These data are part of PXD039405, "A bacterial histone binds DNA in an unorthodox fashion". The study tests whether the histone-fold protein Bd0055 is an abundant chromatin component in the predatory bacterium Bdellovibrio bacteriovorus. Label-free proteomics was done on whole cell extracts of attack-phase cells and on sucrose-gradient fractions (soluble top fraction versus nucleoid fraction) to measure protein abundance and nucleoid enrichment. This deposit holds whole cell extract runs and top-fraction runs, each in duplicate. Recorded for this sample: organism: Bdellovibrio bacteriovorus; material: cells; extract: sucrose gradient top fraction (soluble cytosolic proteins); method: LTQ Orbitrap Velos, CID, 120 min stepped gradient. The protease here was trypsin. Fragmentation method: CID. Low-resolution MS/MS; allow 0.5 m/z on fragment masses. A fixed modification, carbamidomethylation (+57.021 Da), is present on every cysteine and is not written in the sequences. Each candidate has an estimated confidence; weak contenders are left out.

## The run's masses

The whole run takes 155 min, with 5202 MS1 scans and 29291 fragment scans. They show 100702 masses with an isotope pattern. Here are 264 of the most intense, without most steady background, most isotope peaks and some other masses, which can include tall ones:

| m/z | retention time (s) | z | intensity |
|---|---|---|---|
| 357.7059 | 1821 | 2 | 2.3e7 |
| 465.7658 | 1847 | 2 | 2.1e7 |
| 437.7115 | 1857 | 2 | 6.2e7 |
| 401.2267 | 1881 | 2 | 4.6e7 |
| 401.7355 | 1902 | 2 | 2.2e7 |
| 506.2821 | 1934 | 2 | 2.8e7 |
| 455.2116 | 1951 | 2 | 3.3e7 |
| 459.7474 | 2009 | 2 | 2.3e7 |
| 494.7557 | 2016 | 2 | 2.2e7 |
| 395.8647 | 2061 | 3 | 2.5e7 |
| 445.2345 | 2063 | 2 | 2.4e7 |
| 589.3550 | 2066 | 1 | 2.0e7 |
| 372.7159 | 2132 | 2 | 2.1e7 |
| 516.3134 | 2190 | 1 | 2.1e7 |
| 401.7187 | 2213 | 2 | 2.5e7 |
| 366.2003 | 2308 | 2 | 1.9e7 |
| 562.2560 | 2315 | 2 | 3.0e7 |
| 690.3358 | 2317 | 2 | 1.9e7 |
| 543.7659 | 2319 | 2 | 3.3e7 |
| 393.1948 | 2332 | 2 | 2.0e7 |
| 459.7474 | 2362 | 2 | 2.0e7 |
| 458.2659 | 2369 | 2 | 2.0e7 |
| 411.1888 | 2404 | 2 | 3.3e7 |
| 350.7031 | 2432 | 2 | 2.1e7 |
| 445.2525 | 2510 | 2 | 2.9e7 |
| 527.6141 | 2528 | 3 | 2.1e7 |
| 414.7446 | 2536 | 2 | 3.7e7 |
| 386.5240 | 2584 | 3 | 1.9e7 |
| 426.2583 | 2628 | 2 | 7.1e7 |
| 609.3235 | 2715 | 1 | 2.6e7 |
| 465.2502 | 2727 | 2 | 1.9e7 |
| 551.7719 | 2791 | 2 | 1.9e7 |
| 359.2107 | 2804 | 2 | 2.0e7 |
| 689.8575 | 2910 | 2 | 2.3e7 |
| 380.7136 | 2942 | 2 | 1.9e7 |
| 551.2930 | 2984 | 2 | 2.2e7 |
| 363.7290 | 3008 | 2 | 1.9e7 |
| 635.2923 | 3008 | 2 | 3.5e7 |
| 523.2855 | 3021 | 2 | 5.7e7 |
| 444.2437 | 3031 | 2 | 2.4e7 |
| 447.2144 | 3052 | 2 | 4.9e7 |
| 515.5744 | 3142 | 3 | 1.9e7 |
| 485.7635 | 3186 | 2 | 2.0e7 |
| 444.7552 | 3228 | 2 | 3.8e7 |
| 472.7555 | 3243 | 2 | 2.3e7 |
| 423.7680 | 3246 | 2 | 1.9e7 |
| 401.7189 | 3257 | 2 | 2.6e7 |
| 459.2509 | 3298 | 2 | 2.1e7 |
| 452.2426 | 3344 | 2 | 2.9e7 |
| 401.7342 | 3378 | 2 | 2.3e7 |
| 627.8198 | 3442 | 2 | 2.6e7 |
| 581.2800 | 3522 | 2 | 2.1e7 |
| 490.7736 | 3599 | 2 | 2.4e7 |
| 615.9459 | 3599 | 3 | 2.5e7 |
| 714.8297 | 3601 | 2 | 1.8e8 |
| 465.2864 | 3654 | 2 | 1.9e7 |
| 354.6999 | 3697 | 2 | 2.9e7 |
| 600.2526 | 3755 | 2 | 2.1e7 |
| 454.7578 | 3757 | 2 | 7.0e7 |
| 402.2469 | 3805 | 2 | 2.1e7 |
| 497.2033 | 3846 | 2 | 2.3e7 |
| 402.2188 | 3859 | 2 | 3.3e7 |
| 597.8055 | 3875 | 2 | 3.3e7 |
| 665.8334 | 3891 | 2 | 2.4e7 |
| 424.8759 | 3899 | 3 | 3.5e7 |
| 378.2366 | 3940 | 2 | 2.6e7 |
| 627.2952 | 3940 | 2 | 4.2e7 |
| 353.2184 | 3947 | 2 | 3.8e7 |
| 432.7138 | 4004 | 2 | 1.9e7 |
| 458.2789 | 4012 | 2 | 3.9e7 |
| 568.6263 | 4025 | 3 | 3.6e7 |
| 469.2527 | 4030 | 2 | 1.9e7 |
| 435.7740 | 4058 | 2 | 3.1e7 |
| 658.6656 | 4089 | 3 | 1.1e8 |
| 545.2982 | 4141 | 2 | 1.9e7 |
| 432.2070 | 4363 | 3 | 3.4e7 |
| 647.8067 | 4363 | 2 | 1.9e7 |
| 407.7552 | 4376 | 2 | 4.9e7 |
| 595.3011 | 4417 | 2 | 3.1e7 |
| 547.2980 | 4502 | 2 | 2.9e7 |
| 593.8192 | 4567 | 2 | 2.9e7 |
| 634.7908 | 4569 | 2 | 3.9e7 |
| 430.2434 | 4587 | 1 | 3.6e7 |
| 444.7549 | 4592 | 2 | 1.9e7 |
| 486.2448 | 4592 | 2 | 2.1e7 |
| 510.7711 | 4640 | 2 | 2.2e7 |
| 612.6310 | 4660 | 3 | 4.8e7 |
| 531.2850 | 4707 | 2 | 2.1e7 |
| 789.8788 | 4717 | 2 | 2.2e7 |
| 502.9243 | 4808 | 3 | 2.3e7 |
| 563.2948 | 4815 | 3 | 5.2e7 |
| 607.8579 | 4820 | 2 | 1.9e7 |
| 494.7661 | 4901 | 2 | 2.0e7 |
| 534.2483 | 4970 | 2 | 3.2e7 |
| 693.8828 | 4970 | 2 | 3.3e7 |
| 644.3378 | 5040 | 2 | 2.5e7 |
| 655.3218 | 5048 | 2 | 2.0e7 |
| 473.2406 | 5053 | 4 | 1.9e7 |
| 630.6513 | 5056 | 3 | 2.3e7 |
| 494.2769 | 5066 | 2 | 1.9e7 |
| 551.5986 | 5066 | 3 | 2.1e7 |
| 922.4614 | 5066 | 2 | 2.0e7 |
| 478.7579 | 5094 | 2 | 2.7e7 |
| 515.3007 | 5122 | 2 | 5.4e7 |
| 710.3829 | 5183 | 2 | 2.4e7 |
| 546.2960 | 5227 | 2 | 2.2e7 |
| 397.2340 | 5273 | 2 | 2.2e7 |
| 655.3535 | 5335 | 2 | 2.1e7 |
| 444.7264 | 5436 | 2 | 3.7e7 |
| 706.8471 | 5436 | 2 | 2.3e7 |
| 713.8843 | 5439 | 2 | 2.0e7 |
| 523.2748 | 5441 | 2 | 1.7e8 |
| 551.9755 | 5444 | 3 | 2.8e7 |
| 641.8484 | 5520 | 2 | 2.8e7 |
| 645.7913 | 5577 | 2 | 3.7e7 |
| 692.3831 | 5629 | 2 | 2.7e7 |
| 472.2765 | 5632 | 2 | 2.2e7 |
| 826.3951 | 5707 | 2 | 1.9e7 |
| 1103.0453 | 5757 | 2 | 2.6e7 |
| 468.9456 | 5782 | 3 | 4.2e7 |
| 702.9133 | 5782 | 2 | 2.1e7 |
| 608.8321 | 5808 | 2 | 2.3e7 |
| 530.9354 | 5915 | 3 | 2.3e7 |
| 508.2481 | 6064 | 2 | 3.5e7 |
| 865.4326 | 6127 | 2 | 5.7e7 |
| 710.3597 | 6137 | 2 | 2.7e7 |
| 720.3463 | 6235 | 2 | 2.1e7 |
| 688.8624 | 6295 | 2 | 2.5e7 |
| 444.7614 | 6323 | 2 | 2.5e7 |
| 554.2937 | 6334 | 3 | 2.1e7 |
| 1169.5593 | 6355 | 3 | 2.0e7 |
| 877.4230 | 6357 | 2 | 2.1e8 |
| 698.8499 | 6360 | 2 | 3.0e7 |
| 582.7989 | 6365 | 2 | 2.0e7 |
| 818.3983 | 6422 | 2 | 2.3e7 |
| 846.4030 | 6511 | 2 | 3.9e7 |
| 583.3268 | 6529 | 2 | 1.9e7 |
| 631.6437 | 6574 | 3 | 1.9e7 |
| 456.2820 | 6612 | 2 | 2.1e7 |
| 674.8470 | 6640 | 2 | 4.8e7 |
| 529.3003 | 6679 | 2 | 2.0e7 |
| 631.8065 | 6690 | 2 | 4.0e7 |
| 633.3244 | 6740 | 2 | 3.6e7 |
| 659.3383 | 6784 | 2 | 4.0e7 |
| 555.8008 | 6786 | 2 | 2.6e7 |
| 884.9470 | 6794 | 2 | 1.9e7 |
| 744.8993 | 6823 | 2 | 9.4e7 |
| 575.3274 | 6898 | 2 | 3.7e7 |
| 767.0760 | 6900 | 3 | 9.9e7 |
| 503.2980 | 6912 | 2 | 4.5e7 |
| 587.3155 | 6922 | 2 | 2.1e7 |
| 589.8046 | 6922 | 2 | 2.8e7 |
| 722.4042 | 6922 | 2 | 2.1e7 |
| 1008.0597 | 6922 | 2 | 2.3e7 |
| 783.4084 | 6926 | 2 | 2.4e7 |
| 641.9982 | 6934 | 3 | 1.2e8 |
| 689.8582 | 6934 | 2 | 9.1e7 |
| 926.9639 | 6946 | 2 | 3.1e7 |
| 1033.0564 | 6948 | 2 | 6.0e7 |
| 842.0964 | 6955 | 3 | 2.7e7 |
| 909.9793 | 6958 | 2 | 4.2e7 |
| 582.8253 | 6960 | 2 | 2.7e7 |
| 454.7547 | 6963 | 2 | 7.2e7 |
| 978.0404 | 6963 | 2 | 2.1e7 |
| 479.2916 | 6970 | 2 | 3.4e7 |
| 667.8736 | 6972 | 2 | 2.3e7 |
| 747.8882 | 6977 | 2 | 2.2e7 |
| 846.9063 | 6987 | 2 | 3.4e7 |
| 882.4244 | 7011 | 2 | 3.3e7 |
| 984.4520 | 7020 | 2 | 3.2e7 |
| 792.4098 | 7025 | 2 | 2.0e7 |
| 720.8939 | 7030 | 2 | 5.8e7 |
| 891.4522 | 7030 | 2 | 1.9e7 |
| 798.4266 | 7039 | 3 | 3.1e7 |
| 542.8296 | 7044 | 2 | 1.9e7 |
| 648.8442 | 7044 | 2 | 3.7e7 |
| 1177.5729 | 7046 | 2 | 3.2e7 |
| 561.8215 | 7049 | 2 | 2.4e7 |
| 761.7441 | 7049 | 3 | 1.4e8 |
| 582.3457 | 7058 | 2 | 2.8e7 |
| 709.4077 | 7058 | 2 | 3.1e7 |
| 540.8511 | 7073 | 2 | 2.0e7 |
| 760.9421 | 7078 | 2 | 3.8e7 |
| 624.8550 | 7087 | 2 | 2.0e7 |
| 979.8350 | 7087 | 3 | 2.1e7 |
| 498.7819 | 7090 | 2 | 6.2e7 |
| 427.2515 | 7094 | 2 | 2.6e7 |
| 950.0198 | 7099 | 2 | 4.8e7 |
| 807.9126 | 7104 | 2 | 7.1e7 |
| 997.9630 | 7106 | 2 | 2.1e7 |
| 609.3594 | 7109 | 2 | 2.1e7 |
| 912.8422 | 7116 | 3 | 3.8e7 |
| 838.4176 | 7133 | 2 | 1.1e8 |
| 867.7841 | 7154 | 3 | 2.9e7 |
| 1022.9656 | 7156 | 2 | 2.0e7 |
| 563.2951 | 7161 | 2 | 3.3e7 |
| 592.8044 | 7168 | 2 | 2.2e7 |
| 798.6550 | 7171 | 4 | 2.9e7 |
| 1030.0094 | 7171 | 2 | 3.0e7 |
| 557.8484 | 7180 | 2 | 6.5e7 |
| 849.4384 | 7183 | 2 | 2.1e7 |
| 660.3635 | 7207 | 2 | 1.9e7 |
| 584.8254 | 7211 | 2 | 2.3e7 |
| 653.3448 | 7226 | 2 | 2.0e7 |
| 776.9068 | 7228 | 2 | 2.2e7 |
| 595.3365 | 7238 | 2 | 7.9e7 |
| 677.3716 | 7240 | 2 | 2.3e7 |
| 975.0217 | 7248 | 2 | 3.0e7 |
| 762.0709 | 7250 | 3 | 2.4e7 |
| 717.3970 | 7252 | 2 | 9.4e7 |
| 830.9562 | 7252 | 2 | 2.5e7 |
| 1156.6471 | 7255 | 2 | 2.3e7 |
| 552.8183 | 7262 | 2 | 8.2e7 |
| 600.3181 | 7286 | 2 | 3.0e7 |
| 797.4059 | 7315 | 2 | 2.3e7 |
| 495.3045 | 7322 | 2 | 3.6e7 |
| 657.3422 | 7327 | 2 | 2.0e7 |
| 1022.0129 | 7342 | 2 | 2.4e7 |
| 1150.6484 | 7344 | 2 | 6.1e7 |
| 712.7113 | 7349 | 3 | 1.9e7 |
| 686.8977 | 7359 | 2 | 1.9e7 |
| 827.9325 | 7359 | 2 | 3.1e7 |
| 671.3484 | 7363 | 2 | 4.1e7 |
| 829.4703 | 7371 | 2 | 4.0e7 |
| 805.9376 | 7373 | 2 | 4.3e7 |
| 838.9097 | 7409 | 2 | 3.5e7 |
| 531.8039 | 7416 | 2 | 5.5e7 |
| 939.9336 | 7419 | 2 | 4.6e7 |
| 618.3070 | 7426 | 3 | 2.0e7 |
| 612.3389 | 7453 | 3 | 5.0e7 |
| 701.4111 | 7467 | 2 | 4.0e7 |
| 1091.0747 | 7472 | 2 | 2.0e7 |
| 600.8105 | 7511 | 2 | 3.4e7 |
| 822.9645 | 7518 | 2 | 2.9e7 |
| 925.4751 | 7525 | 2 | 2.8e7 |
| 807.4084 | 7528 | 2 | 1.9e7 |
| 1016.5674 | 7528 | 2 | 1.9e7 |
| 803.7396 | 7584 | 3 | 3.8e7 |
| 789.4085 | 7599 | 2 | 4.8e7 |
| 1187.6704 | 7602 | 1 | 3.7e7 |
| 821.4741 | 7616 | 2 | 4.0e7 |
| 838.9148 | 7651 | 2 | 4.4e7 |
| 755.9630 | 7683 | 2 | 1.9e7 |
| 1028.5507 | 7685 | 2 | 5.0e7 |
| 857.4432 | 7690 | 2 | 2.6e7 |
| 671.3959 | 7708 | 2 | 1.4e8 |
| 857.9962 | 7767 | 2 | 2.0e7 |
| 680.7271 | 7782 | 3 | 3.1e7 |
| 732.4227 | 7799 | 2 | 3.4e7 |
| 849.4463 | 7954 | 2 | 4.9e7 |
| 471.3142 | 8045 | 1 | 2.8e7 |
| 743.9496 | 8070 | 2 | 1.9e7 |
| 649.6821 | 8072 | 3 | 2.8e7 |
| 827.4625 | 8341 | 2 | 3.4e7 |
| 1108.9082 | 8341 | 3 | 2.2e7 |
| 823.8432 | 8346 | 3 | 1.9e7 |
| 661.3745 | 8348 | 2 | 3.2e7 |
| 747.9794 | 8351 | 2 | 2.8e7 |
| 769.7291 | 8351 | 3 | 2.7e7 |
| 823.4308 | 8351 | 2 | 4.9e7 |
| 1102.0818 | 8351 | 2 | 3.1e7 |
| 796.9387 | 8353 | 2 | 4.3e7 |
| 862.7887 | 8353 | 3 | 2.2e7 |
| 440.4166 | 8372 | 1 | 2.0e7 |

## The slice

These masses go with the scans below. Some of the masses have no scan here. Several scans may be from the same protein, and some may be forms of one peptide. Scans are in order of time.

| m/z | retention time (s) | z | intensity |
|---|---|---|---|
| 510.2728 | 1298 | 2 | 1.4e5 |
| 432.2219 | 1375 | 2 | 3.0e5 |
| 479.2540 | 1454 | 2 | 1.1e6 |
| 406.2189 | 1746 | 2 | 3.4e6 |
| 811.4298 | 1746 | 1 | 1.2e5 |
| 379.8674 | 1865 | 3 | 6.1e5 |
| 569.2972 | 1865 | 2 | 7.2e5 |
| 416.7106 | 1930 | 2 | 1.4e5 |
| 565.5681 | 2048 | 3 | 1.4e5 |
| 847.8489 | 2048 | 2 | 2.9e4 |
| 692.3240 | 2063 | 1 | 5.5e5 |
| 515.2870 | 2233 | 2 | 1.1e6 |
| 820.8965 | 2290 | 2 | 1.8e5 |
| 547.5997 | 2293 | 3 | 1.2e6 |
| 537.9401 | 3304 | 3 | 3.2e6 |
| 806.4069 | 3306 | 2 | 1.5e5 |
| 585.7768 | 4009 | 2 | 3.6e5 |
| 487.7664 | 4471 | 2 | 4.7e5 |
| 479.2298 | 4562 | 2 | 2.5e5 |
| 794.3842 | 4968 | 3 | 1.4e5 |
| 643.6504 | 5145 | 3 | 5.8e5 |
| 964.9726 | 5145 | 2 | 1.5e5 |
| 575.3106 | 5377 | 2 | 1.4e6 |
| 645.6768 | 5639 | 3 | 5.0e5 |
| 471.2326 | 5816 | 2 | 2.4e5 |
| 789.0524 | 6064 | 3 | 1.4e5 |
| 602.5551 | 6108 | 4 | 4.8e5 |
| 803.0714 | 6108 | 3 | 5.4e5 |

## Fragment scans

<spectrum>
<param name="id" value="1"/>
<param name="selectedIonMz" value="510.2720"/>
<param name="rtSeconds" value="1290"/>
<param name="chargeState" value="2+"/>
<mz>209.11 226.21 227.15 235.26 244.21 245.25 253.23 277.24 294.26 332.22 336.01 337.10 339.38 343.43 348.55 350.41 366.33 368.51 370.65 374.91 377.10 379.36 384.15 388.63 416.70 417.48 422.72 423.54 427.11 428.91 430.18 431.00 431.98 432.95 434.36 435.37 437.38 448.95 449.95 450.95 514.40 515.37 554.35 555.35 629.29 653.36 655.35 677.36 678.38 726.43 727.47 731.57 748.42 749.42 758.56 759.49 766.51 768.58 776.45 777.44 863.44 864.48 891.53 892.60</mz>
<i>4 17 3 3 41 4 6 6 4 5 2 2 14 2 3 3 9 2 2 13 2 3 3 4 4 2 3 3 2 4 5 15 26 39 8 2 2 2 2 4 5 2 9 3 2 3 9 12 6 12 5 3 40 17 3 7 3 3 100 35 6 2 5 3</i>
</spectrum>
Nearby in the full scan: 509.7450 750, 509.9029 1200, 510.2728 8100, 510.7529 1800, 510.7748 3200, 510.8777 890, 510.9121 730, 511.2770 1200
Peak assignments: {"y2-18": 226.21, "y2": 244.21, "b2-17": 277.24, "b2": 294.26, "b6(2+)": 339.38, "y3": 343.43, "y5": 514.40, "y5 iso1": 515.37, "y6": 629.29, "b6": 677.36, "b6 iso1": 678.38, "y7": 726.43, "y7 iso1": 727.47, "a7": 748.42, "b7-17": 759.49, "b7": 776.45, "b7 iso1": 777.44, "y8": 863.44, "y8 iso1": 864.48}
Best match: RHPDGNVPK (99%)
Protein: Methyl-accepting chemotaxis protein (trg, Q6MJZ4)

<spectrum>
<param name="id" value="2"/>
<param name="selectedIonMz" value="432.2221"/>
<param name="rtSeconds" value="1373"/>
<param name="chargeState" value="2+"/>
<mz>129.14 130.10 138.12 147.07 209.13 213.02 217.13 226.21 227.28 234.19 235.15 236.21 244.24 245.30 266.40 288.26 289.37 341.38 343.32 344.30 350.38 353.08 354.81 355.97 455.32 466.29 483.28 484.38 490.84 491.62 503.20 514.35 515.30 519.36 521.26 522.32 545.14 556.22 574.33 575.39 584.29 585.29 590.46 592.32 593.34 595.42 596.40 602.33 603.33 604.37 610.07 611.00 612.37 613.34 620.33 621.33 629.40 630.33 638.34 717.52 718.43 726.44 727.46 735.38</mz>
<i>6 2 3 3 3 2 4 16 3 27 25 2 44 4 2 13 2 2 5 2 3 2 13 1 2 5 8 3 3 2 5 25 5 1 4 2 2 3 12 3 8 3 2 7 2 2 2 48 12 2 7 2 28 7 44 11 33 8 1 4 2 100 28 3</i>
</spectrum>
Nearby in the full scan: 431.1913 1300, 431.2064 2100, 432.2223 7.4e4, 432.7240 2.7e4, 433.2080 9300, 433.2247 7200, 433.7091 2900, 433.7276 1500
Against scan 1, the neutral mass is about 156.10 Da lighter. Shared peaks include scan 1's y2, y3, y5, y6 and y7. Moved by the same mass: that scan's b6 to 521.26 (b5 here), b7 to 620.33 (b6 here).
Peak assignments: {"y1-18": 129.14, "y1": 147.07, "b2-18": 217.13, "y2-18": 226.21, "b2": 235.15, "y2": 244.24, "y3": 343.32, "y7-18(2+)": 354.81, "b5-18": 503.20, "y5": 514.35, "y5 iso1": 515.30, "b5": 521.26, "a6": 592.32, "b6-18": 602.33, "y6-17": 612.37, "y6-17 iso1": 613.34, "b6": 620.33, "b6 iso1": 621.33, "y6": 629.40, "y6 iso1": 630.33, "b7": 717.52, "b7 iso1": 718.43, "y7": 726.44, "y7 iso1": 727.46}
Best match: HPDGNVPK (99%)
Protein: Methyl-accepting chemotaxis protein (trg, Q6MJZ4)

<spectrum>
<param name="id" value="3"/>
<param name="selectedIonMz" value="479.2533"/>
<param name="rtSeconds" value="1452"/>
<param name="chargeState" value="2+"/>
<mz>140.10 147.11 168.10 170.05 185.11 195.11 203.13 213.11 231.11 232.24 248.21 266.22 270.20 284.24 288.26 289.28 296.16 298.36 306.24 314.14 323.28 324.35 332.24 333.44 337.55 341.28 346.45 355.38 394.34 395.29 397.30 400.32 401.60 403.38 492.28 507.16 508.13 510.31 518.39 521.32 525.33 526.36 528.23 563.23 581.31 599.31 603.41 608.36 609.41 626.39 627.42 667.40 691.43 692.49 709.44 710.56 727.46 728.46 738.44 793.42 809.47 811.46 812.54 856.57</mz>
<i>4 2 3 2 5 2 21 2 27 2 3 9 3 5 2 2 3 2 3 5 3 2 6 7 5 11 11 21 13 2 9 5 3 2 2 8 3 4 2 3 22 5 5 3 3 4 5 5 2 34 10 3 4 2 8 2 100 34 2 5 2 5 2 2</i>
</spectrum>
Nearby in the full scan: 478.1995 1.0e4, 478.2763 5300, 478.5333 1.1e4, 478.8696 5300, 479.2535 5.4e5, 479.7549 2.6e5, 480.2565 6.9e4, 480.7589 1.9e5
Peak assignments: {"y1": 147.11, "a2": 203.13, "b2-18": 213.11, "b2": 231.11, "y2-18": 266.22, "y2": 284.24, "b3-18": 314.14, "y3-18": 323.28, "b3": 332.24, "y3": 341.28, "y7-18(2+)": 355.38, "b8-18(2+)": 397.30, "y5": 525.33, "y5 iso1": 526.36, "b5-18": 528.23, "b6-18": 599.31, "y6-18": 608.36, "y6": 626.39, "y6 iso1": 627.42, "y7-18": 709.44, "y7-18 iso1": 710.56, "y7": 727.46, "y7 iso1": 728.46, "b8-18": 793.42, "b8": 811.46, "b8 iso1": 812.54}
Best match: TETTIAGHK (99%)
Protein: Uncharacterized protein (Bd2223, Q6ML03)

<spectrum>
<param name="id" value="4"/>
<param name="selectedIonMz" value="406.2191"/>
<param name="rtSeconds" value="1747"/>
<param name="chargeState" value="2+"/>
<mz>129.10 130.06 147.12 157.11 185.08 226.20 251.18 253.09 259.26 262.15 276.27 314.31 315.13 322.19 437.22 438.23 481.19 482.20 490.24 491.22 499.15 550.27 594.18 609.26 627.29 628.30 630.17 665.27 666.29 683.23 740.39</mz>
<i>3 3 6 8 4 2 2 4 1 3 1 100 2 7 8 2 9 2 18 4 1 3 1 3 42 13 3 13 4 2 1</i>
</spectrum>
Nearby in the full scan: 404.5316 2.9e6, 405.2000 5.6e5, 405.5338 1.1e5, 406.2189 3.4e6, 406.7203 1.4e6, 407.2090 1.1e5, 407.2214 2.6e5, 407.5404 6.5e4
Peak assignments: {"y1-18": 129.10, "y1-17": 130.06, "y1": 147.12, "a2": 157.11, "b2": 185.08, "y2": 262.15, "y5(2+)": 314.31, "b3": 322.19, "b4": 437.22, "b4 iso1": 438.23, "y4": 490.24, "y4 iso1": 491.22, "b5": 550.27, "y5-18": 609.26, "y5": 627.29, "y5 iso1": 628.30, "b6": 665.27, "b6 iso1": 666.29}
Best match: ALHDLDK (99%)
Protein: Methyl-accepting chemotaxis protein (trg, Q6MJZ4)

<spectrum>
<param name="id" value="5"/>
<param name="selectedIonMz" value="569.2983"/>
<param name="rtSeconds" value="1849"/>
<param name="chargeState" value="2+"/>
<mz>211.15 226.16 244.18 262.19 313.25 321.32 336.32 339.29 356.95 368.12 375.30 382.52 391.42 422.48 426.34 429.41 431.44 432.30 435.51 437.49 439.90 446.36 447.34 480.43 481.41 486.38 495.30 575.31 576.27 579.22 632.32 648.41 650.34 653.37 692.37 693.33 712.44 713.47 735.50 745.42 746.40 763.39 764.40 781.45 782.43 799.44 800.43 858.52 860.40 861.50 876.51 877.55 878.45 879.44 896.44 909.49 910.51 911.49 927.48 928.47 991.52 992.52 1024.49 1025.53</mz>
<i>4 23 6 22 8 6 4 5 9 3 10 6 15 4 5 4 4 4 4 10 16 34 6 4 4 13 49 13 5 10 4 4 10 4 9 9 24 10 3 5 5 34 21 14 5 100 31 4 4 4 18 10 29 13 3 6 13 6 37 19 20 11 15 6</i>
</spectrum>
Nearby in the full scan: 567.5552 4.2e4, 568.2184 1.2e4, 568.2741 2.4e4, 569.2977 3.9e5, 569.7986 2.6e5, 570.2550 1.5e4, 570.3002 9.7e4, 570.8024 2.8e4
Peak assignments: {"b2": 211.15, "y2-18": 244.18, "y2": 262.19, "b3-18": 321.32, "b3": 339.29, "y6(2+)": 356.95, "y3": 375.30, "y7-18(2+)": 391.42, "b4": 426.34, "y4": 446.36, "y4 iso1": 447.34, "y5": 575.31, "y5 iso1": 576.27, "b6": 692.37, "y6": 712.44, "y6 iso1": 713.47, "a7": 735.50, "b7-18": 745.42, "b7": 763.39, "b7 iso1": 764.40, "y7-18": 781.45, "y7": 799.44, "y7 iso1": 800.43, "b8-18": 858.52, "b8": 876.51, "b8 iso1": 877.55, "y8-18": 909.49, "y8-17": 910.51, "y8-17 iso1": 911.49, "y8": 927.48, "y8 iso1": 928.47, "b9": 991.52, "b9 iso1": 992.52, "y9": 1024.49, "y9 iso1": 1025.53}
Best match: IPQSHEAIDK (99%)
Protein: Beta-ketoacyl-[acyl-carrier-protein] synthase III (fabH, Q6MLJ5)

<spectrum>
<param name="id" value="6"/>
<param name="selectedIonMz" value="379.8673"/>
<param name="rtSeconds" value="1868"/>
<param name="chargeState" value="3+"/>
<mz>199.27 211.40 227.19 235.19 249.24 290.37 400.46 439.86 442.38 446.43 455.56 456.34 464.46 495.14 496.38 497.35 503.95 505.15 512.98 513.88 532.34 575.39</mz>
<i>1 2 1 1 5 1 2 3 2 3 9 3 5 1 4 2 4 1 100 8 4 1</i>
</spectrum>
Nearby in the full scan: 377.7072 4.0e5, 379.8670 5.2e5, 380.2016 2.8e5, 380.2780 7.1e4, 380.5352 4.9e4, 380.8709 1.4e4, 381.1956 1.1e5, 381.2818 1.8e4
Peak assignments: {"y4": 446.43, "y8-18(2+)": 455.56, "y8(2+)": 464.46, "b9(2+)": 496.38, "y9-18(2+)": 503.95, "y9(2+)": 512.98}
Best match: IPQSHEAIDK (99%)
Protein: Beta-ketoacyl-[acyl-carrier-protein] synthase III (fabH, Q6MLJ5)

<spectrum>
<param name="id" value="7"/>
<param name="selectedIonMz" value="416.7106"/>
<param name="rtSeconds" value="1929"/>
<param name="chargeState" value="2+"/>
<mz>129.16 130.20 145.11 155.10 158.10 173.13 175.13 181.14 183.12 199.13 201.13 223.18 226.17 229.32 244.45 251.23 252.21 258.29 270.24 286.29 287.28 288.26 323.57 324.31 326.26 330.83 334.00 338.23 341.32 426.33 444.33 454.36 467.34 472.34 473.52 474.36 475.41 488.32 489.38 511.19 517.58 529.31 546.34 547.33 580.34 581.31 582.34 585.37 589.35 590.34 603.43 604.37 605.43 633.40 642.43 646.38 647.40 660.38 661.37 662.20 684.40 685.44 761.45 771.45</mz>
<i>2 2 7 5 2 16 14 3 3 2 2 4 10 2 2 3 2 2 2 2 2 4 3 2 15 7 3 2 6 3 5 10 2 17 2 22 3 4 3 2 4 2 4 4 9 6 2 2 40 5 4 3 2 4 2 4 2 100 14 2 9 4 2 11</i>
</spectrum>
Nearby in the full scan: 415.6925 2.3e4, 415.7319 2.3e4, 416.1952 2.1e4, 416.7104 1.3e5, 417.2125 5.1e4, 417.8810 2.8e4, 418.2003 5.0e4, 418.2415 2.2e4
Peak assignments: {"a2": 145.11, "b2-18": 155.10, "y1-17": 158.10, "b2": 173.13, "y1": 175.13, "b3-18": 226.17, "a5": 444.33, "b5-18": 454.36, "b5": 472.34, "b5 iso1": 473.52, "y4": 474.36, "y4 iso1": 475.41, "b6": 529.31, "y5": 589.35, "y5 iso1": 590.34, "y6-18": 642.43, "y6": 660.38, "y6 iso1": 661.37, "y7": 761.45}
Best match: ATADIGER (99%)
Protein: Nucleic acid binding protein (Bd1395, Q6MN66)

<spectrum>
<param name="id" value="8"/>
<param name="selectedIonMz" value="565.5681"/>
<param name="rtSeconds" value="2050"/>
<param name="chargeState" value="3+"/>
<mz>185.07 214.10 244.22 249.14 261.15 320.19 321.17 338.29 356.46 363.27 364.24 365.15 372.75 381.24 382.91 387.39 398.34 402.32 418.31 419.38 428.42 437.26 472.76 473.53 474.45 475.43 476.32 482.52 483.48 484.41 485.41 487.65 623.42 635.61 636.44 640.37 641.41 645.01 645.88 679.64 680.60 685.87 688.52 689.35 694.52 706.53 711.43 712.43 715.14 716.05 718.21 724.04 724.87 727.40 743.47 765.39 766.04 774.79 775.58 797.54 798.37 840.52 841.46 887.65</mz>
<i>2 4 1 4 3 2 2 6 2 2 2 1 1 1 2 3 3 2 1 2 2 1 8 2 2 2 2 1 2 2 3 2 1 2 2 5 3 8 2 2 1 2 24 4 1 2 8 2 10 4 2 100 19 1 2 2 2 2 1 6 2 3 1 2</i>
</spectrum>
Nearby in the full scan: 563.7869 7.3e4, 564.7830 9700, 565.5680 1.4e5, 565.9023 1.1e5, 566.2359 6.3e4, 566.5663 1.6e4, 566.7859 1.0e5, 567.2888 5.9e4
Peak assignments: {"b2": 249.14, "y2": 261.15, "y6(2+)": 356.46, "y3": 398.34, "y5": 640.37, "y5 iso1": 641.41, "y10(2+)": 645.01, "y11(2+)": 688.52, "y6": 711.43, "y6 iso1": 712.43, "y12-18(2+)": 715.14, "y12(2+)": 724.04, "y13(2+)": 797.54, "y7": 840.52, "y7 iso1": 841.46}
Best match: TM(ox)ASCCQEALEHNK (99%)
Protein: Beta-ketoacyl-[acyl-carrier-protein] synthase III (fabH, Q6MLJ5)

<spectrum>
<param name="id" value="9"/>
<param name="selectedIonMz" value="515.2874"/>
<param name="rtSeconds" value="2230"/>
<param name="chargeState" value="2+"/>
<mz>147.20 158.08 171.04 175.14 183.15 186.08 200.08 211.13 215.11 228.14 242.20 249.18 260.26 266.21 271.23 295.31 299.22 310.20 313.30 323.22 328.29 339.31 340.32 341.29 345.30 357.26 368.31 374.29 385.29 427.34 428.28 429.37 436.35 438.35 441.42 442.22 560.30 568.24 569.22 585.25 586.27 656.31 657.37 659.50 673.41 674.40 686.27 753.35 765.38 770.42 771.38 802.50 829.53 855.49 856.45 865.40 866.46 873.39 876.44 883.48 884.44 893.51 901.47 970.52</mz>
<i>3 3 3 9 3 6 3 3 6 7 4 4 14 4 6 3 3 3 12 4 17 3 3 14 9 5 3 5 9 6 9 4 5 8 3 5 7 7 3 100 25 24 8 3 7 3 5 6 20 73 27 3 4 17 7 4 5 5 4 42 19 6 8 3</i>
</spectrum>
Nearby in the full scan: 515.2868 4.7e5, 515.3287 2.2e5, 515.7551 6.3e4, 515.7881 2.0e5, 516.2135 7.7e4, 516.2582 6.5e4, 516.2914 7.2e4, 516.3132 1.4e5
Peak assignments: {"y1": 147.20, "a2": 200.08, "b2-17": 211.13, "b2": 228.14, "y2-18": 242.20, "y2": 260.26, "a3": 313.30, "b3-18": 323.22, "b3": 341.29, "y6(2+)": 345.30, "y3-17": 357.26, "y3": 374.29, "y4-17 or y8-18(2+)": 428.28, "y5": 560.30, "b5-17": 568.24, "b5-17 iso1": 569.22, "b5": 585.25, "b5 iso1": 586.27, "b6": 656.31, "b6 iso1": 657.37, "b7-17": 753.35, "b7": 770.42, "b7 iso1": 771.38, "y7": 802.50, "y8-18 or a8": 855.49, "b8-18": 865.40, "b8-17": 866.46, "y8": 873.39, "b8": 883.48, "b8 iso1": 884.44}
Best match: RALEDANLK (99%)
Protein: Beta-ketoacyl-[acyl-carrier-protein] synthase III (fabH, Q6MLJ5)

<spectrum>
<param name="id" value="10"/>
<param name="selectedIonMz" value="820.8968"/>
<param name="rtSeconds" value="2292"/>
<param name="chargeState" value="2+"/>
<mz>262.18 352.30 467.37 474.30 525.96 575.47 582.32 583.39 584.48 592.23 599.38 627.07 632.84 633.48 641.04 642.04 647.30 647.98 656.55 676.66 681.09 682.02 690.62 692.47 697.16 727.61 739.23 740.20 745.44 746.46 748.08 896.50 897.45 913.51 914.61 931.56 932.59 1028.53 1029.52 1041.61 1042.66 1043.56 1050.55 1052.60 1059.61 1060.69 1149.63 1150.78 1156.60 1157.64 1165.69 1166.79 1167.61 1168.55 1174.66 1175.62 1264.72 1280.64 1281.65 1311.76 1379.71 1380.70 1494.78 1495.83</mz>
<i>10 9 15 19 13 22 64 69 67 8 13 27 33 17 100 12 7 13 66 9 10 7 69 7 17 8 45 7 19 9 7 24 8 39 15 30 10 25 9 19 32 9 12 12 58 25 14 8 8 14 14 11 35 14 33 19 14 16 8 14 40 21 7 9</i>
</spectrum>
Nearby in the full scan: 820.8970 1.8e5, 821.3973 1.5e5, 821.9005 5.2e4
Peak assignments: {"y2": 262.18, "b4": 467.37, "y4": 474.30, "b5": 582.32, "b11(2+)": 641.04, "y11-18(2+)": 647.30, "y11(2+)": 656.55, "b12(2+)": 690.62, "b6-18": 692.47, "y6-18": 727.61, "y6": 745.44, "y6 iso1": 746.46, "b13(2+)": 748.08, "b8": 896.50, "b8 iso1": 897.45, "y8": 931.56, "y8 iso1": 932.59, "y9-18": 1041.61, "b9": 1052.60, "y9": 1059.61, "y9 iso1": 1060.69, "b10-18": 1149.63, "b10-18 iso1": 1150.78, "y10-18": 1156.60, "y10-17": 1157.64, "b10": 1167.61, "b10 iso1": 1168.55, "y10": 1174.66, "y10 iso1": 1175.62, "b11": 1280.64, "b11 iso1": 1281.65, "y11": 1311.76, "b12": 1379.71, "b12 iso1": 1380.70, "b13": 1494.78}
Best match: TEVHDQGERDLVDK (99%)
Protein: Methyl-accepting chemotaxis protein (trg, Q6MJZ4)

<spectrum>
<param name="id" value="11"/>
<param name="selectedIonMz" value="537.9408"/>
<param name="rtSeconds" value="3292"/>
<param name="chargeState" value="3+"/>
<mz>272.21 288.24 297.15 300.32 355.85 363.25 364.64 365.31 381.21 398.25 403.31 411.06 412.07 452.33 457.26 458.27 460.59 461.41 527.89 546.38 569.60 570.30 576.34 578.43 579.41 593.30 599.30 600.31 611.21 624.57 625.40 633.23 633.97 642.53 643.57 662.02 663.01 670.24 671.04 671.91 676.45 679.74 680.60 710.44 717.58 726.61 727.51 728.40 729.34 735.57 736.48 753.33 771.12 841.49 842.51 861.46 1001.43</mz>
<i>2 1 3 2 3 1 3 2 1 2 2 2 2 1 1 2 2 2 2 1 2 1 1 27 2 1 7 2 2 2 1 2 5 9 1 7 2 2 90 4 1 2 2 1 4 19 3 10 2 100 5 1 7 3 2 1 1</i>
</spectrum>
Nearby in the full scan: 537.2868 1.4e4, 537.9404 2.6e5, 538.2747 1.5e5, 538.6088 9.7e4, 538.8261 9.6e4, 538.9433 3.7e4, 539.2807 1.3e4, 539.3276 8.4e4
Peak assignments: {"y6(2+)": 364.64, "y10(2+)": 578.43, "y5": 599.30, "y5 iso1": 600.31, "y11(2+)": 642.53, "y12-18(2+)": 662.02, "y12(2+)": 671.04, "y13-18(2+)": 726.61, "y6": 728.40, "y6 iso1": 729.34, "y13(2+)": 735.57, "y7": 841.49, "y7 iso1": 842.51}
Best match: AAEGQTNVIESSHLR (99%)
Protein: Beta-ketoacyl-[acyl-carrier-protein] synthase III (fabH, Q6MLJ5)

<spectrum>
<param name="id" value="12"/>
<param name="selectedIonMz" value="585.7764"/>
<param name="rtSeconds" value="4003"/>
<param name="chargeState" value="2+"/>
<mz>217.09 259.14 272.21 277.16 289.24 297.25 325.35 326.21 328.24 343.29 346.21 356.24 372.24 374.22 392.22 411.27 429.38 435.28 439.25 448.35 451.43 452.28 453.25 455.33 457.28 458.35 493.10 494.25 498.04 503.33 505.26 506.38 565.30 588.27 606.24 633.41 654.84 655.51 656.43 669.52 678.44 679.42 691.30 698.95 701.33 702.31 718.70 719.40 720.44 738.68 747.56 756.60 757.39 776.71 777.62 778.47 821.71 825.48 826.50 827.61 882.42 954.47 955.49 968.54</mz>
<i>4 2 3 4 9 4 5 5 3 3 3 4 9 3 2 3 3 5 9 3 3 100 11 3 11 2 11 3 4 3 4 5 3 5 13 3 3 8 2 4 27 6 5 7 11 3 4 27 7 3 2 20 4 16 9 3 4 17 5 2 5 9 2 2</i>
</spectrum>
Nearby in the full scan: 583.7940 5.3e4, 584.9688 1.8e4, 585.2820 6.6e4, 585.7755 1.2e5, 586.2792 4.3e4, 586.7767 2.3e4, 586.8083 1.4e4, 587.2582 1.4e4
Peak assignments: {"b2": 217.09, "y2-17": 272.21, "y2": 289.24, "b3-18": 328.24, "b3": 346.21, "y3-17": 435.28, "y3": 452.28, "y3 iso1": 453.25, "b4": 493.10, "b4 iso1": 494.25, "y4": 565.30, "b5-18": 588.27, "b5": 606.24, "y5": 678.44, "y5 iso1": 679.42, "b6-18": 701.33, "b6-18 iso1": 702.31, "b6": 719.40, "b6 iso1": 720.44, "y6": 825.48, "y6 iso1": 826.50, "b7": 882.42, "y7": 954.47, "y7 iso1": 955.49}
Best match: TDEM(ox)LIYNR (99%)
Protein: Methyl-accepting chemotaxis protein (trg, Q6MJZ4)

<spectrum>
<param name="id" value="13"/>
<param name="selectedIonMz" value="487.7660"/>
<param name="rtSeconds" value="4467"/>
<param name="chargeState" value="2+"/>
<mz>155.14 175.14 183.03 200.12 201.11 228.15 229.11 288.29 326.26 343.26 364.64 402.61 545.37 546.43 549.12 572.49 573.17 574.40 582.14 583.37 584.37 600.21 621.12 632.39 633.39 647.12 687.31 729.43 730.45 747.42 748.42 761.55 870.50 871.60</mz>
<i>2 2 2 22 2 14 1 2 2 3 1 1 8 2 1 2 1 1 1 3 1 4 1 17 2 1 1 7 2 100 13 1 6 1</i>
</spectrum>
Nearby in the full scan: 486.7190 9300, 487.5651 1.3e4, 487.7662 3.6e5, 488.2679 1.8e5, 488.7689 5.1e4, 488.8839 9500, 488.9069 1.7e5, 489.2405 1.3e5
Peak assignments: {"y1": 175.14, "a2": 200.12, "b2": 228.15, "b3": 343.26, "y5": 545.37, "y5 iso1": 546.43, "b6-17": 583.37, "b6-17 iso1": 584.37, "b6": 600.21, "y6": 632.39, "y6 iso1": 633.39, "y7-18": 729.43, "y7": 747.42, "y7 iso1": 748.42}
Best match: NIDSGLSIR (99%)
Protein: Uncharacterized protein (Bd2223, Q6ML03)

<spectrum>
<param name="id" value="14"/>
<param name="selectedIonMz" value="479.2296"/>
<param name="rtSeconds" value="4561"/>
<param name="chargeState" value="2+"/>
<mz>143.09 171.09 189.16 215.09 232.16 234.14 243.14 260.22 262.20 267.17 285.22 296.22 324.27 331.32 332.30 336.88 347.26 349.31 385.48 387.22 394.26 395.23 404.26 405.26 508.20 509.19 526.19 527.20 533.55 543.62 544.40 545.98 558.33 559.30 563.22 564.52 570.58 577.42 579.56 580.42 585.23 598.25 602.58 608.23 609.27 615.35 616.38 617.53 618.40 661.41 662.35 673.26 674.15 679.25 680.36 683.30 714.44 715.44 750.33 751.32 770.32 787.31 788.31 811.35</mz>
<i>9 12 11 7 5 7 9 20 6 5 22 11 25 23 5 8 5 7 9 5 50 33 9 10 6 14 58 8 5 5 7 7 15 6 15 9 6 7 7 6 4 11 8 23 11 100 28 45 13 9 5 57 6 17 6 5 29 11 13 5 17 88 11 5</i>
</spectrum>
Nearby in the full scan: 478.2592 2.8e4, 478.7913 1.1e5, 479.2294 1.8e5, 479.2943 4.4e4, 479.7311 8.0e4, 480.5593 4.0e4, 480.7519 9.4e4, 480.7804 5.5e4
Peak assignments: {"a2": 143.09, "b2": 171.09, "b3-18": 267.17, "b3": 285.22, "y6(2+)": 394.26, "y4-18": 508.20, "y4-17": 509.19, "y4": 526.19, "y4 iso1": 527.20, "b5": 563.22, "y5": 673.26, "y5 iso1": 674.15, "y6-17": 770.32, "y6": 787.31, "y6 iso1": 788.31, "b7": 811.35}
Best match: GLNFMTM(ox)K (80%); or GLNFM(ox)TMK (15%)
The doubt is over which residue is modified.
Protein: Beta-ketoacyl-[acyl-carrier-protein] synthase III (fabH, Q6MLJ5)

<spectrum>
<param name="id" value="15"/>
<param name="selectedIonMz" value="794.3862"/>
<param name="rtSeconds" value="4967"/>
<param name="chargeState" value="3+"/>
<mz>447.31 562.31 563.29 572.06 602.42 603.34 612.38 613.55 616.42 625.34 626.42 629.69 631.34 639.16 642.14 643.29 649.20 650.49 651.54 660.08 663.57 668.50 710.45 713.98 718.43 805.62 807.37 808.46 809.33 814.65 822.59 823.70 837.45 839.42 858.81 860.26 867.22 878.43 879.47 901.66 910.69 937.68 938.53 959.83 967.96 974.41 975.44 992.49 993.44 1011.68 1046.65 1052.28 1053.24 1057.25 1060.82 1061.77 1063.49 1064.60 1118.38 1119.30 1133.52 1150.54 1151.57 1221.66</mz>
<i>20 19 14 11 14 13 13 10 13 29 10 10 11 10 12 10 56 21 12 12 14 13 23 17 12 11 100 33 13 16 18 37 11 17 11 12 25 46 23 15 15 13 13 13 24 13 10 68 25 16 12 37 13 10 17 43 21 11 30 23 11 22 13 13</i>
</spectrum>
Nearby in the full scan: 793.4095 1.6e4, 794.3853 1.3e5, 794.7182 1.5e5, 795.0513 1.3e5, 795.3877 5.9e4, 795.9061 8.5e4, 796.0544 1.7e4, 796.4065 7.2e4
Peak assignments: {"y4": 447.31, "y5": 562.31, "b12(2+)": 616.42, "b6": 625.34, "b6 iso1": 626.42, "y6-18": 631.34, "y6": 649.20, "b13(2+)": 660.08, "a7": 710.45, "y8": 807.37, "y8 iso1": 808.46, "y17(2+)": 822.59, "b17(2+)": 823.70, "b8": 839.42, "b18(2+)": 867.22, "y9": 878.43, "y9 iso1": 879.47, "b19(2+)": 910.69, "b20(2+)": 967.96, "y10-18": 974.41, "y10": 992.49, "y10 iso1": 993.44, "b21(2+)": 1011.68, "b22-18(2+)": 1052.28, "y11": 1063.49, "y11 iso1": 1064.60, "b23(2+)": 1118.38, "y12": 1150.54, "y12 iso1": 1151.57, "y13": 1221.66}
Best match: LHGVFAITSSM(ox)ASANAASSDSVNK (99%)
Protein: Methyl-accepting chemotaxis protein (trg, Q6MJZ4)

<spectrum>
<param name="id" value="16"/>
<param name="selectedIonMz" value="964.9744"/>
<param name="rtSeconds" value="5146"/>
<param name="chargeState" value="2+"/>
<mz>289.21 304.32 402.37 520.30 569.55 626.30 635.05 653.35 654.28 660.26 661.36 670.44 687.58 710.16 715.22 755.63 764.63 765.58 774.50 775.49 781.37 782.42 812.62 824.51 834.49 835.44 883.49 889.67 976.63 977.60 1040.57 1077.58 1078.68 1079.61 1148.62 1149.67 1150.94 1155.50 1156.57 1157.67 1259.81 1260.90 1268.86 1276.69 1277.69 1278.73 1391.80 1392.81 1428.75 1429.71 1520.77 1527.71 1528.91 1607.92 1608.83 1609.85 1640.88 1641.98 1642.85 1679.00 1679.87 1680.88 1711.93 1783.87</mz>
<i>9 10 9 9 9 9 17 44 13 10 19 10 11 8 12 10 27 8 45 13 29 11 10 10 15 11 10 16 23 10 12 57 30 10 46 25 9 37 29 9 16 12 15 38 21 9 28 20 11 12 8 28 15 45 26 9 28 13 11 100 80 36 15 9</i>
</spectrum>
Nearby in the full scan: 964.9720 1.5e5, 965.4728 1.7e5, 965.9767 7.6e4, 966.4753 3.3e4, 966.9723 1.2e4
Peak assignments: {"y3": 289.21, "b3-18": 304.32, "y4": 402.37, "b5-18": 520.30, "b12(2+)": 635.05, "b6": 653.35, "b6 iso1": 654.28, "y6": 661.36, "y13-18(2+)": 687.58, "b14(2+)": 764.63, "y7": 774.50, "y7 iso1": 775.49, "b7": 781.37, "b7 iso1": 782.42, "a8": 824.51, "b8-18": 834.49, "y8": 889.67, "y9": 976.63, "y9 iso1": 977.60, "b10": 1040.57, "y10": 1077.58, "y10 iso1": 1078.68, "y11": 1148.62, "y11 iso1": 1149.67, "b11": 1155.50, "b11 iso1": 1156.57, "y12": 1276.69, "y12 iso1": 1277.69, "y13": 1391.80, "y13 iso1": 1392.81, "b13": 1428.75, "b13 iso1": 1429.71, "y14": 1520.77, "b14": 1527.71, "b14 iso1": 1528.91, "y15": 1607.92, "y15 iso1": 1608.83, "b15": 1640.88, "b15 iso1": 1641.98, "y16": 1679.00, "y16 iso1": 1679.87, "b16": 1711.93}
Best match: HIASEDQATSDLCVIAAK (99%)
Protein: Beta-ketoacyl-[acyl-carrier-protein] synthase III (fabH, Q6MLJ5)

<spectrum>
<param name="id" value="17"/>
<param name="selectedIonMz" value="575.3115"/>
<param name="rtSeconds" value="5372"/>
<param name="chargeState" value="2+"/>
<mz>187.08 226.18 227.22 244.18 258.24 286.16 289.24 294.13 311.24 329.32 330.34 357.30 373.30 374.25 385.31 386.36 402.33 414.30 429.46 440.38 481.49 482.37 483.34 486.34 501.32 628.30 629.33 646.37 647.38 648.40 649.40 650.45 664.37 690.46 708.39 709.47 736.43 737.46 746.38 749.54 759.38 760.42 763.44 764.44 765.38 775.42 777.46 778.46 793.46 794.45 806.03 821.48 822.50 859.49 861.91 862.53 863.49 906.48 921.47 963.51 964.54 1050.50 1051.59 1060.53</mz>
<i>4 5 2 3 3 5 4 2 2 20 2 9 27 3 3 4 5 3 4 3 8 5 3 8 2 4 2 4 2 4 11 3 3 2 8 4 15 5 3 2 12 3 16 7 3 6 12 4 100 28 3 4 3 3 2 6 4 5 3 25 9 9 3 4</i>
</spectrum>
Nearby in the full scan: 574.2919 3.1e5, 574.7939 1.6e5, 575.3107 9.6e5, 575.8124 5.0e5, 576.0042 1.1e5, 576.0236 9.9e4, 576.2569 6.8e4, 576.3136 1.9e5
Peak assignments: {"b2": 187.08, "b3-18": 226.18, "b3": 244.18, "y2-18": 258.24, "a4": 329.32, "b4": 357.30, "y3": 373.30, "y3 iso1": 374.25, "b5": 414.30, "y4": 486.34, "b6": 501.32, "b7-18": 646.37, "b7-18 iso1": 647.38, "y5": 649.40, "y5 iso1": 650.45, "b7": 664.37, "y6": 736.43, "y6 iso1": 737.46, "b8-18": 759.38, "b8-18 iso1": 760.42, "y7-18": 775.42, "b8": 777.46, "b8 iso1": 778.46, "y7": 793.46, "y7 iso1": 794.45, "y8": 906.48, "y9": 963.51, "y9 iso1": 964.54, "y10": 1050.50, "y10 iso1": 1051.59}
Best match: VSGIGSYLPEK (99%)
Protein: Beta-ketoacyl-[acyl-carrier-protein] synthase III (fabH, Q6MLJ5)

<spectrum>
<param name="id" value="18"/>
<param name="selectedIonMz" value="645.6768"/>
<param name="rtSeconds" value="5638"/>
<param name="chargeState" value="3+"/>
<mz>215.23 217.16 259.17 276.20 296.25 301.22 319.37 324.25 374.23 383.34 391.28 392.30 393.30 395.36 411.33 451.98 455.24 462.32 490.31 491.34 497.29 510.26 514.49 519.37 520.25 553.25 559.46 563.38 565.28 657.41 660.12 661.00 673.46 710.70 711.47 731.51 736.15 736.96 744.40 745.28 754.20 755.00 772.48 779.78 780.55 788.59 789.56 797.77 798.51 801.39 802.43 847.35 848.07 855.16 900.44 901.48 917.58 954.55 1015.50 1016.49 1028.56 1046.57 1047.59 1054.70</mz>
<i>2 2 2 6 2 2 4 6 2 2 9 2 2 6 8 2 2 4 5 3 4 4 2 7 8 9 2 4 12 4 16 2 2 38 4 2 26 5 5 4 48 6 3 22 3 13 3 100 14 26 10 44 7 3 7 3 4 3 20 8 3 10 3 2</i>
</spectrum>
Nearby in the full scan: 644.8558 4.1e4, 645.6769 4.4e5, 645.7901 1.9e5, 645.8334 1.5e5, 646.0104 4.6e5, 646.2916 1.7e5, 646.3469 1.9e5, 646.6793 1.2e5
Peak assignments: {"b3-18": 324.25, "y6(2+)": 395.36, "b4-18": 411.33, "y4-17": 510.26, "y11(2+)": 660.12, "y12(2+)": 710.70, "y13(2+)": 754.20, "y6-17": 772.48, "y14-18(2+)": 788.59, "y14(2+)": 797.77, "b8 or y15(2+)": 847.35, "b10-18": 1015.50, "b10-18 iso1": 1016.49}
Best match: EIVSSTDDSVIVYRPVR (90%)
Protein: Methyl-accepting chemotaxis protein (trg, Q6MJZ4)

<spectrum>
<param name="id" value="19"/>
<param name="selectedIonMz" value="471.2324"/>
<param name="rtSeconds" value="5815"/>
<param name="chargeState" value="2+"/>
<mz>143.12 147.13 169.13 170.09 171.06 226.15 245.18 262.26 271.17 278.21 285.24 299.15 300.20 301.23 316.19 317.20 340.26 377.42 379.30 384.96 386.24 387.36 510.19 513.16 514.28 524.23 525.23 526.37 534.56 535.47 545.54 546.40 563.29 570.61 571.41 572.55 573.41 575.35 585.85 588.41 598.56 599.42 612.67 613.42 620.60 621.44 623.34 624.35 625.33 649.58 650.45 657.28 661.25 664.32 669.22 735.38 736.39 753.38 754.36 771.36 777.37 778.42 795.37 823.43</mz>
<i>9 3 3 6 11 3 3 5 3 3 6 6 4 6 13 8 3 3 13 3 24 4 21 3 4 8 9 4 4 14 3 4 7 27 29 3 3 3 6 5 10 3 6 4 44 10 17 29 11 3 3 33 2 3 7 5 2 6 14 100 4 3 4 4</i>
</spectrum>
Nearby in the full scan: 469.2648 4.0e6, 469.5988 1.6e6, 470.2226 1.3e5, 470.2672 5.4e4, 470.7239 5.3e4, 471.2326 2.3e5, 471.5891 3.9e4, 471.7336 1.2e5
Peak assignments: {"a2": 143.12, "y1": 147.13, "b2": 171.06, "y2": 278.21, "b3": 285.24, "y3": 379.30, "y6(2+)": 386.24, "y4": 510.19, "b5": 563.29, "y5": 657.28, "b6": 664.32, "y6-18": 753.38, "y6-17": 754.36, "y6": 771.36, "b7-18": 777.37, "b7": 795.37}
Best match: GLNFMTMK (99%)
Protein: Beta-ketoacyl-[acyl-carrier-protein] synthase III (fabH, Q6MLJ5)

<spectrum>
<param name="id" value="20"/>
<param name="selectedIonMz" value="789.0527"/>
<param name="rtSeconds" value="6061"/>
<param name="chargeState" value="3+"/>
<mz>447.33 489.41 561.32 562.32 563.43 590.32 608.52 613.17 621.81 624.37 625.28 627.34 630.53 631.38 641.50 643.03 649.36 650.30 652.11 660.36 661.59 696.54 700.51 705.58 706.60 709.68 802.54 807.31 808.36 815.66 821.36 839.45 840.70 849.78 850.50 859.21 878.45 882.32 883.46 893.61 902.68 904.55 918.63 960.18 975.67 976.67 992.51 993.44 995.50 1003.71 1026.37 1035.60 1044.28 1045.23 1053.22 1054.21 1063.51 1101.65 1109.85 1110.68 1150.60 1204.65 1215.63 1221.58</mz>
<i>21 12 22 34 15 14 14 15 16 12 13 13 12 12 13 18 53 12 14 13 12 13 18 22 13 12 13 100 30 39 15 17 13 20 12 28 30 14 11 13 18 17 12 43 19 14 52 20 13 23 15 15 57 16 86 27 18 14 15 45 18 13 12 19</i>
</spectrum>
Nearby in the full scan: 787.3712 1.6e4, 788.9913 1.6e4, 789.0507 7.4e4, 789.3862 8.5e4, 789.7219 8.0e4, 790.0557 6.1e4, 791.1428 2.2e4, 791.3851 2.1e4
Compared with scan 15, the neutral mass is about 16.00 Da lighter. Shared peaks include scan 15's y5, y6, y8, y9, y10, y11, y12 and y13. Moved by the same mass, divided by the ion's charge: that scan's b12(2+) to 608.52, b13(2+) to 652.11, b17(2+) to 815.66, b18(2+) to 859.21, b19(2+) to 902.68.
Peak assignments: {"y4": 447.33, "y5": 562.32, "y5 iso1": 563.43, "b12(2+)": 608.52, "y6-18": 631.38, "b13-18(2+)": 643.03, "y6": 649.36, "y6 iso1": 650.30, "b13(2+)": 652.11, "y8": 807.31, "y8 iso1": 808.36, "b17(2+)": 815.66, "b8": 839.45, "b18(2+)": 859.21, "y9": 878.45, "b19(2+)": 902.68, "b20(2+)": 960.18, "y10": 992.51, "y10 iso1": 993.44, "b21(2+)": 1003.71, "b22-18(2+)": 1044.28, "b22(2+)": 1053.22, "y11": 1063.51, "y12": 1150.60, "b12": 1215.63, "y13": 1221.58}
Best match: LHGVFAITSSMASANAASSDSVNK (99%)
Protein: Methyl-accepting chemotaxis protein (trg, Q6MJZ4)

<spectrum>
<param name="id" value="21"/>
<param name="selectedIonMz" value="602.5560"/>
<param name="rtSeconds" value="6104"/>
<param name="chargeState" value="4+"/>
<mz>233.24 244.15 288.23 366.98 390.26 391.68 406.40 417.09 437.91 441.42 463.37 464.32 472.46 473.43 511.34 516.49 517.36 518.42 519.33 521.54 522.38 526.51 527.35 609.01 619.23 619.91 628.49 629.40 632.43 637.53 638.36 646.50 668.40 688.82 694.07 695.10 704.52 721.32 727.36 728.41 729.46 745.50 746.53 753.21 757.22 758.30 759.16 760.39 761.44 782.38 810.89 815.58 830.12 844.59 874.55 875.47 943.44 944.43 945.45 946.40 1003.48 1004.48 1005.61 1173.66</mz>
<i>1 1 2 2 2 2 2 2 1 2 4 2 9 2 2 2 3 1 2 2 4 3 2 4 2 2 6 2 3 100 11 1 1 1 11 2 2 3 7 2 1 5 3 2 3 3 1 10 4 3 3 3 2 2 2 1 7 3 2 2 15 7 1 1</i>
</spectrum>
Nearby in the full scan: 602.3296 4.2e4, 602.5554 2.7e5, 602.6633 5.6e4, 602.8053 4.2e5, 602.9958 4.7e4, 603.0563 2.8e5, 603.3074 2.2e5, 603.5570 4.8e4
Peak assignments: {"y10(3+)": 406.40, "y7(2+)": 441.42, "y10(2+)": 609.01, "y11-18(2+)": 628.49, "y11(2+)": 637.53, "y12(2+)": 694.07, "b7-18 or y20(3+)": 760.39, "y6": 782.38, "y14(2+)": 815.58, "b8-18": 874.55, "b8-18 iso1": 875.47, "b9-18": 1003.48}
Best match: EVELHGINEIGFSTVNNHEIR (99%)
Protein: Uncharacterized protein (Bd2223, Q6ML03)

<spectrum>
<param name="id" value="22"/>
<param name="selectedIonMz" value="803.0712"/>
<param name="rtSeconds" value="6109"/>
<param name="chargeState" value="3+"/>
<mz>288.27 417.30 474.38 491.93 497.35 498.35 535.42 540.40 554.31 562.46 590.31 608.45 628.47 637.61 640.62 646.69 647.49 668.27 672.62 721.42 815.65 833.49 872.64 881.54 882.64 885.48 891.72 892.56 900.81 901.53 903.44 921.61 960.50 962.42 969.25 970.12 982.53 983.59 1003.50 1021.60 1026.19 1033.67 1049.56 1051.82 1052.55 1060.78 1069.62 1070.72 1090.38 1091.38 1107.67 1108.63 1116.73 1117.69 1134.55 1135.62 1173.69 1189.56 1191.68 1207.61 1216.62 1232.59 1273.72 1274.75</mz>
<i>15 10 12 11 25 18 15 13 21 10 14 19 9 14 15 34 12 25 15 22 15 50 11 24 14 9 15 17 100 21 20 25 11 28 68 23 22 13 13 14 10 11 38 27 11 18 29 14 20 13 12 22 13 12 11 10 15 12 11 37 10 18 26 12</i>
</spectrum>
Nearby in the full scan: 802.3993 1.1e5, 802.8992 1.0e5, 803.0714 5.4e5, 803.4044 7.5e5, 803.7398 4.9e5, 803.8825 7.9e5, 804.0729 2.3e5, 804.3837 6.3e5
Peak assignments: {"y2": 288.27, "y3": 417.30, "y8(2+)": 491.93, "y9(2+)": 535.42, "y4": 554.31, "b5": 608.45, "y11(2+)": 637.61, "y17(3+)": 646.69, "y5": 668.27, "y14(2+)": 815.65, "y7": 881.54, "y7 iso1": 882.64, "b8": 892.56, "y16(2+)": 900.81, "y17(2+)": 969.25, "y8": 982.53, "y8 iso1": 983.59, "b9": 1021.60, "y9-17": 1052.55, "b19(2+)": 1060.78, "y9": 1069.62, "y9 iso1": 1070.72, "y19(2+)": 1090.38, "b11-18": 1173.69, "b11": 1191.68, "y10": 1216.62, "y11": 1273.72, "y11 iso1": 1274.75}
Best match: EVELHGINEIGFSTVNNHEIR (99%)
Protein: Uncharacterized protein (Bd2223, Q6ML03)

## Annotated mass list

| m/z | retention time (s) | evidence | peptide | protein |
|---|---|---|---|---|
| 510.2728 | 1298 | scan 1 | RHPDGNVPK | trg |
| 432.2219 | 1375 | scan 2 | HPDGNVPK | trg |
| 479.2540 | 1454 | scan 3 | TETTIAGHK | Uncharacterized protein (Q6ML03) |
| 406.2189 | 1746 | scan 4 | ALHDLDK | trg |
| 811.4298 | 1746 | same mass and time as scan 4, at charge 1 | ALHDLDK | trg |
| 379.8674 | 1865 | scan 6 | IPQSHEAIDK | fabH |
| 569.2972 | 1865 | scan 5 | IPQSHEAIDK | fabH |
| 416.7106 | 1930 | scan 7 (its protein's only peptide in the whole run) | ATADIGER | Nucleic acid binding protein (Q6MN66) (rests on one peptide) |
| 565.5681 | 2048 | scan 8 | TM(ox)ASCCQEALEHNK | fabH |
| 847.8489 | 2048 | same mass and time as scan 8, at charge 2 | TM(ox)ASCCQEALEHNK | fabH |
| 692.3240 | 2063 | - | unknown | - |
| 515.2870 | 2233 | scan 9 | RALEDANLK | fabH |
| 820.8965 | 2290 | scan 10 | TEVHDQGERDLVDK | trg |
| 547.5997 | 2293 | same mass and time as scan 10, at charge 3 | TEVHDQGERDLVDK | trg |
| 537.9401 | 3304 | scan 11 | AAEGQTNVIESSHLR | fabH |
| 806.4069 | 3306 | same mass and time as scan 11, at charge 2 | AAEGQTNVIESSHLR | fabH |
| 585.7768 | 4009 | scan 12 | TDEM(ox)LIYNR | trg |
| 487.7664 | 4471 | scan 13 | NIDSGLSIR | Uncharacterized protein (Q6ML03) |
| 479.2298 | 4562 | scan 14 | GLNFMTM(ox)K (site uncertain) | fabH |
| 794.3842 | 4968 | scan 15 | LHGVFAITSSM(ox)ASANAASSDSVNK | trg |
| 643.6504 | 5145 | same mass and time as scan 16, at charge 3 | HIASEDQATSDLCVIAAK | fabH |
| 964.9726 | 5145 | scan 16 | HIASEDQATSDLCVIAAK | fabH |
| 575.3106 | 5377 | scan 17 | VSGIGSYLPEK | fabH |
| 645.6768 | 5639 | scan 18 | EIVSSTDDSVIVYRPVR | trg |
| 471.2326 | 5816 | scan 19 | GLNFMTMK | fabH |
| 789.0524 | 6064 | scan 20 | LHGVFAITSSMASANAASSDSVNK | trg |
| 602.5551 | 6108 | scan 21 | EVELHGINEIGFSTVNNHEIR | Uncharacterized protein (Q6ML03) |
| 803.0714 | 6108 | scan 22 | EVELHGINEIGFSTVNNHEIR | Uncharacterized protein (Q6ML03) |

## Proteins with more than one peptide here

- Scans 1, 2, 4, 10, 12, 15, 18 and 20: 7 peptides of Methyl-accepting chemotaxis protein (trg, Q6MJZ4). These scans cover residues 30-43, 74-82, 128-136, 145-161, 199-222 and 462-468 of its 512 residues.
- Scans 3, 13, 21 and 22: 3 peptides of Uncharacterized protein (Bd2223, Q6ML03). These scans cover residues 23-31, 182-202 and 423-431 of its 529 residues.
- Scans 5, 6, 8, 9, 11, 14, 16, 17 and 19: 7 peptides of Beta-ketoacyl-[acyl-carrier-protein] synthase III (fabH, Q6MLJ5). These scans cover residues 9-19, 47-73, 173-187, 205-222 and 233-246 of its 331 residues.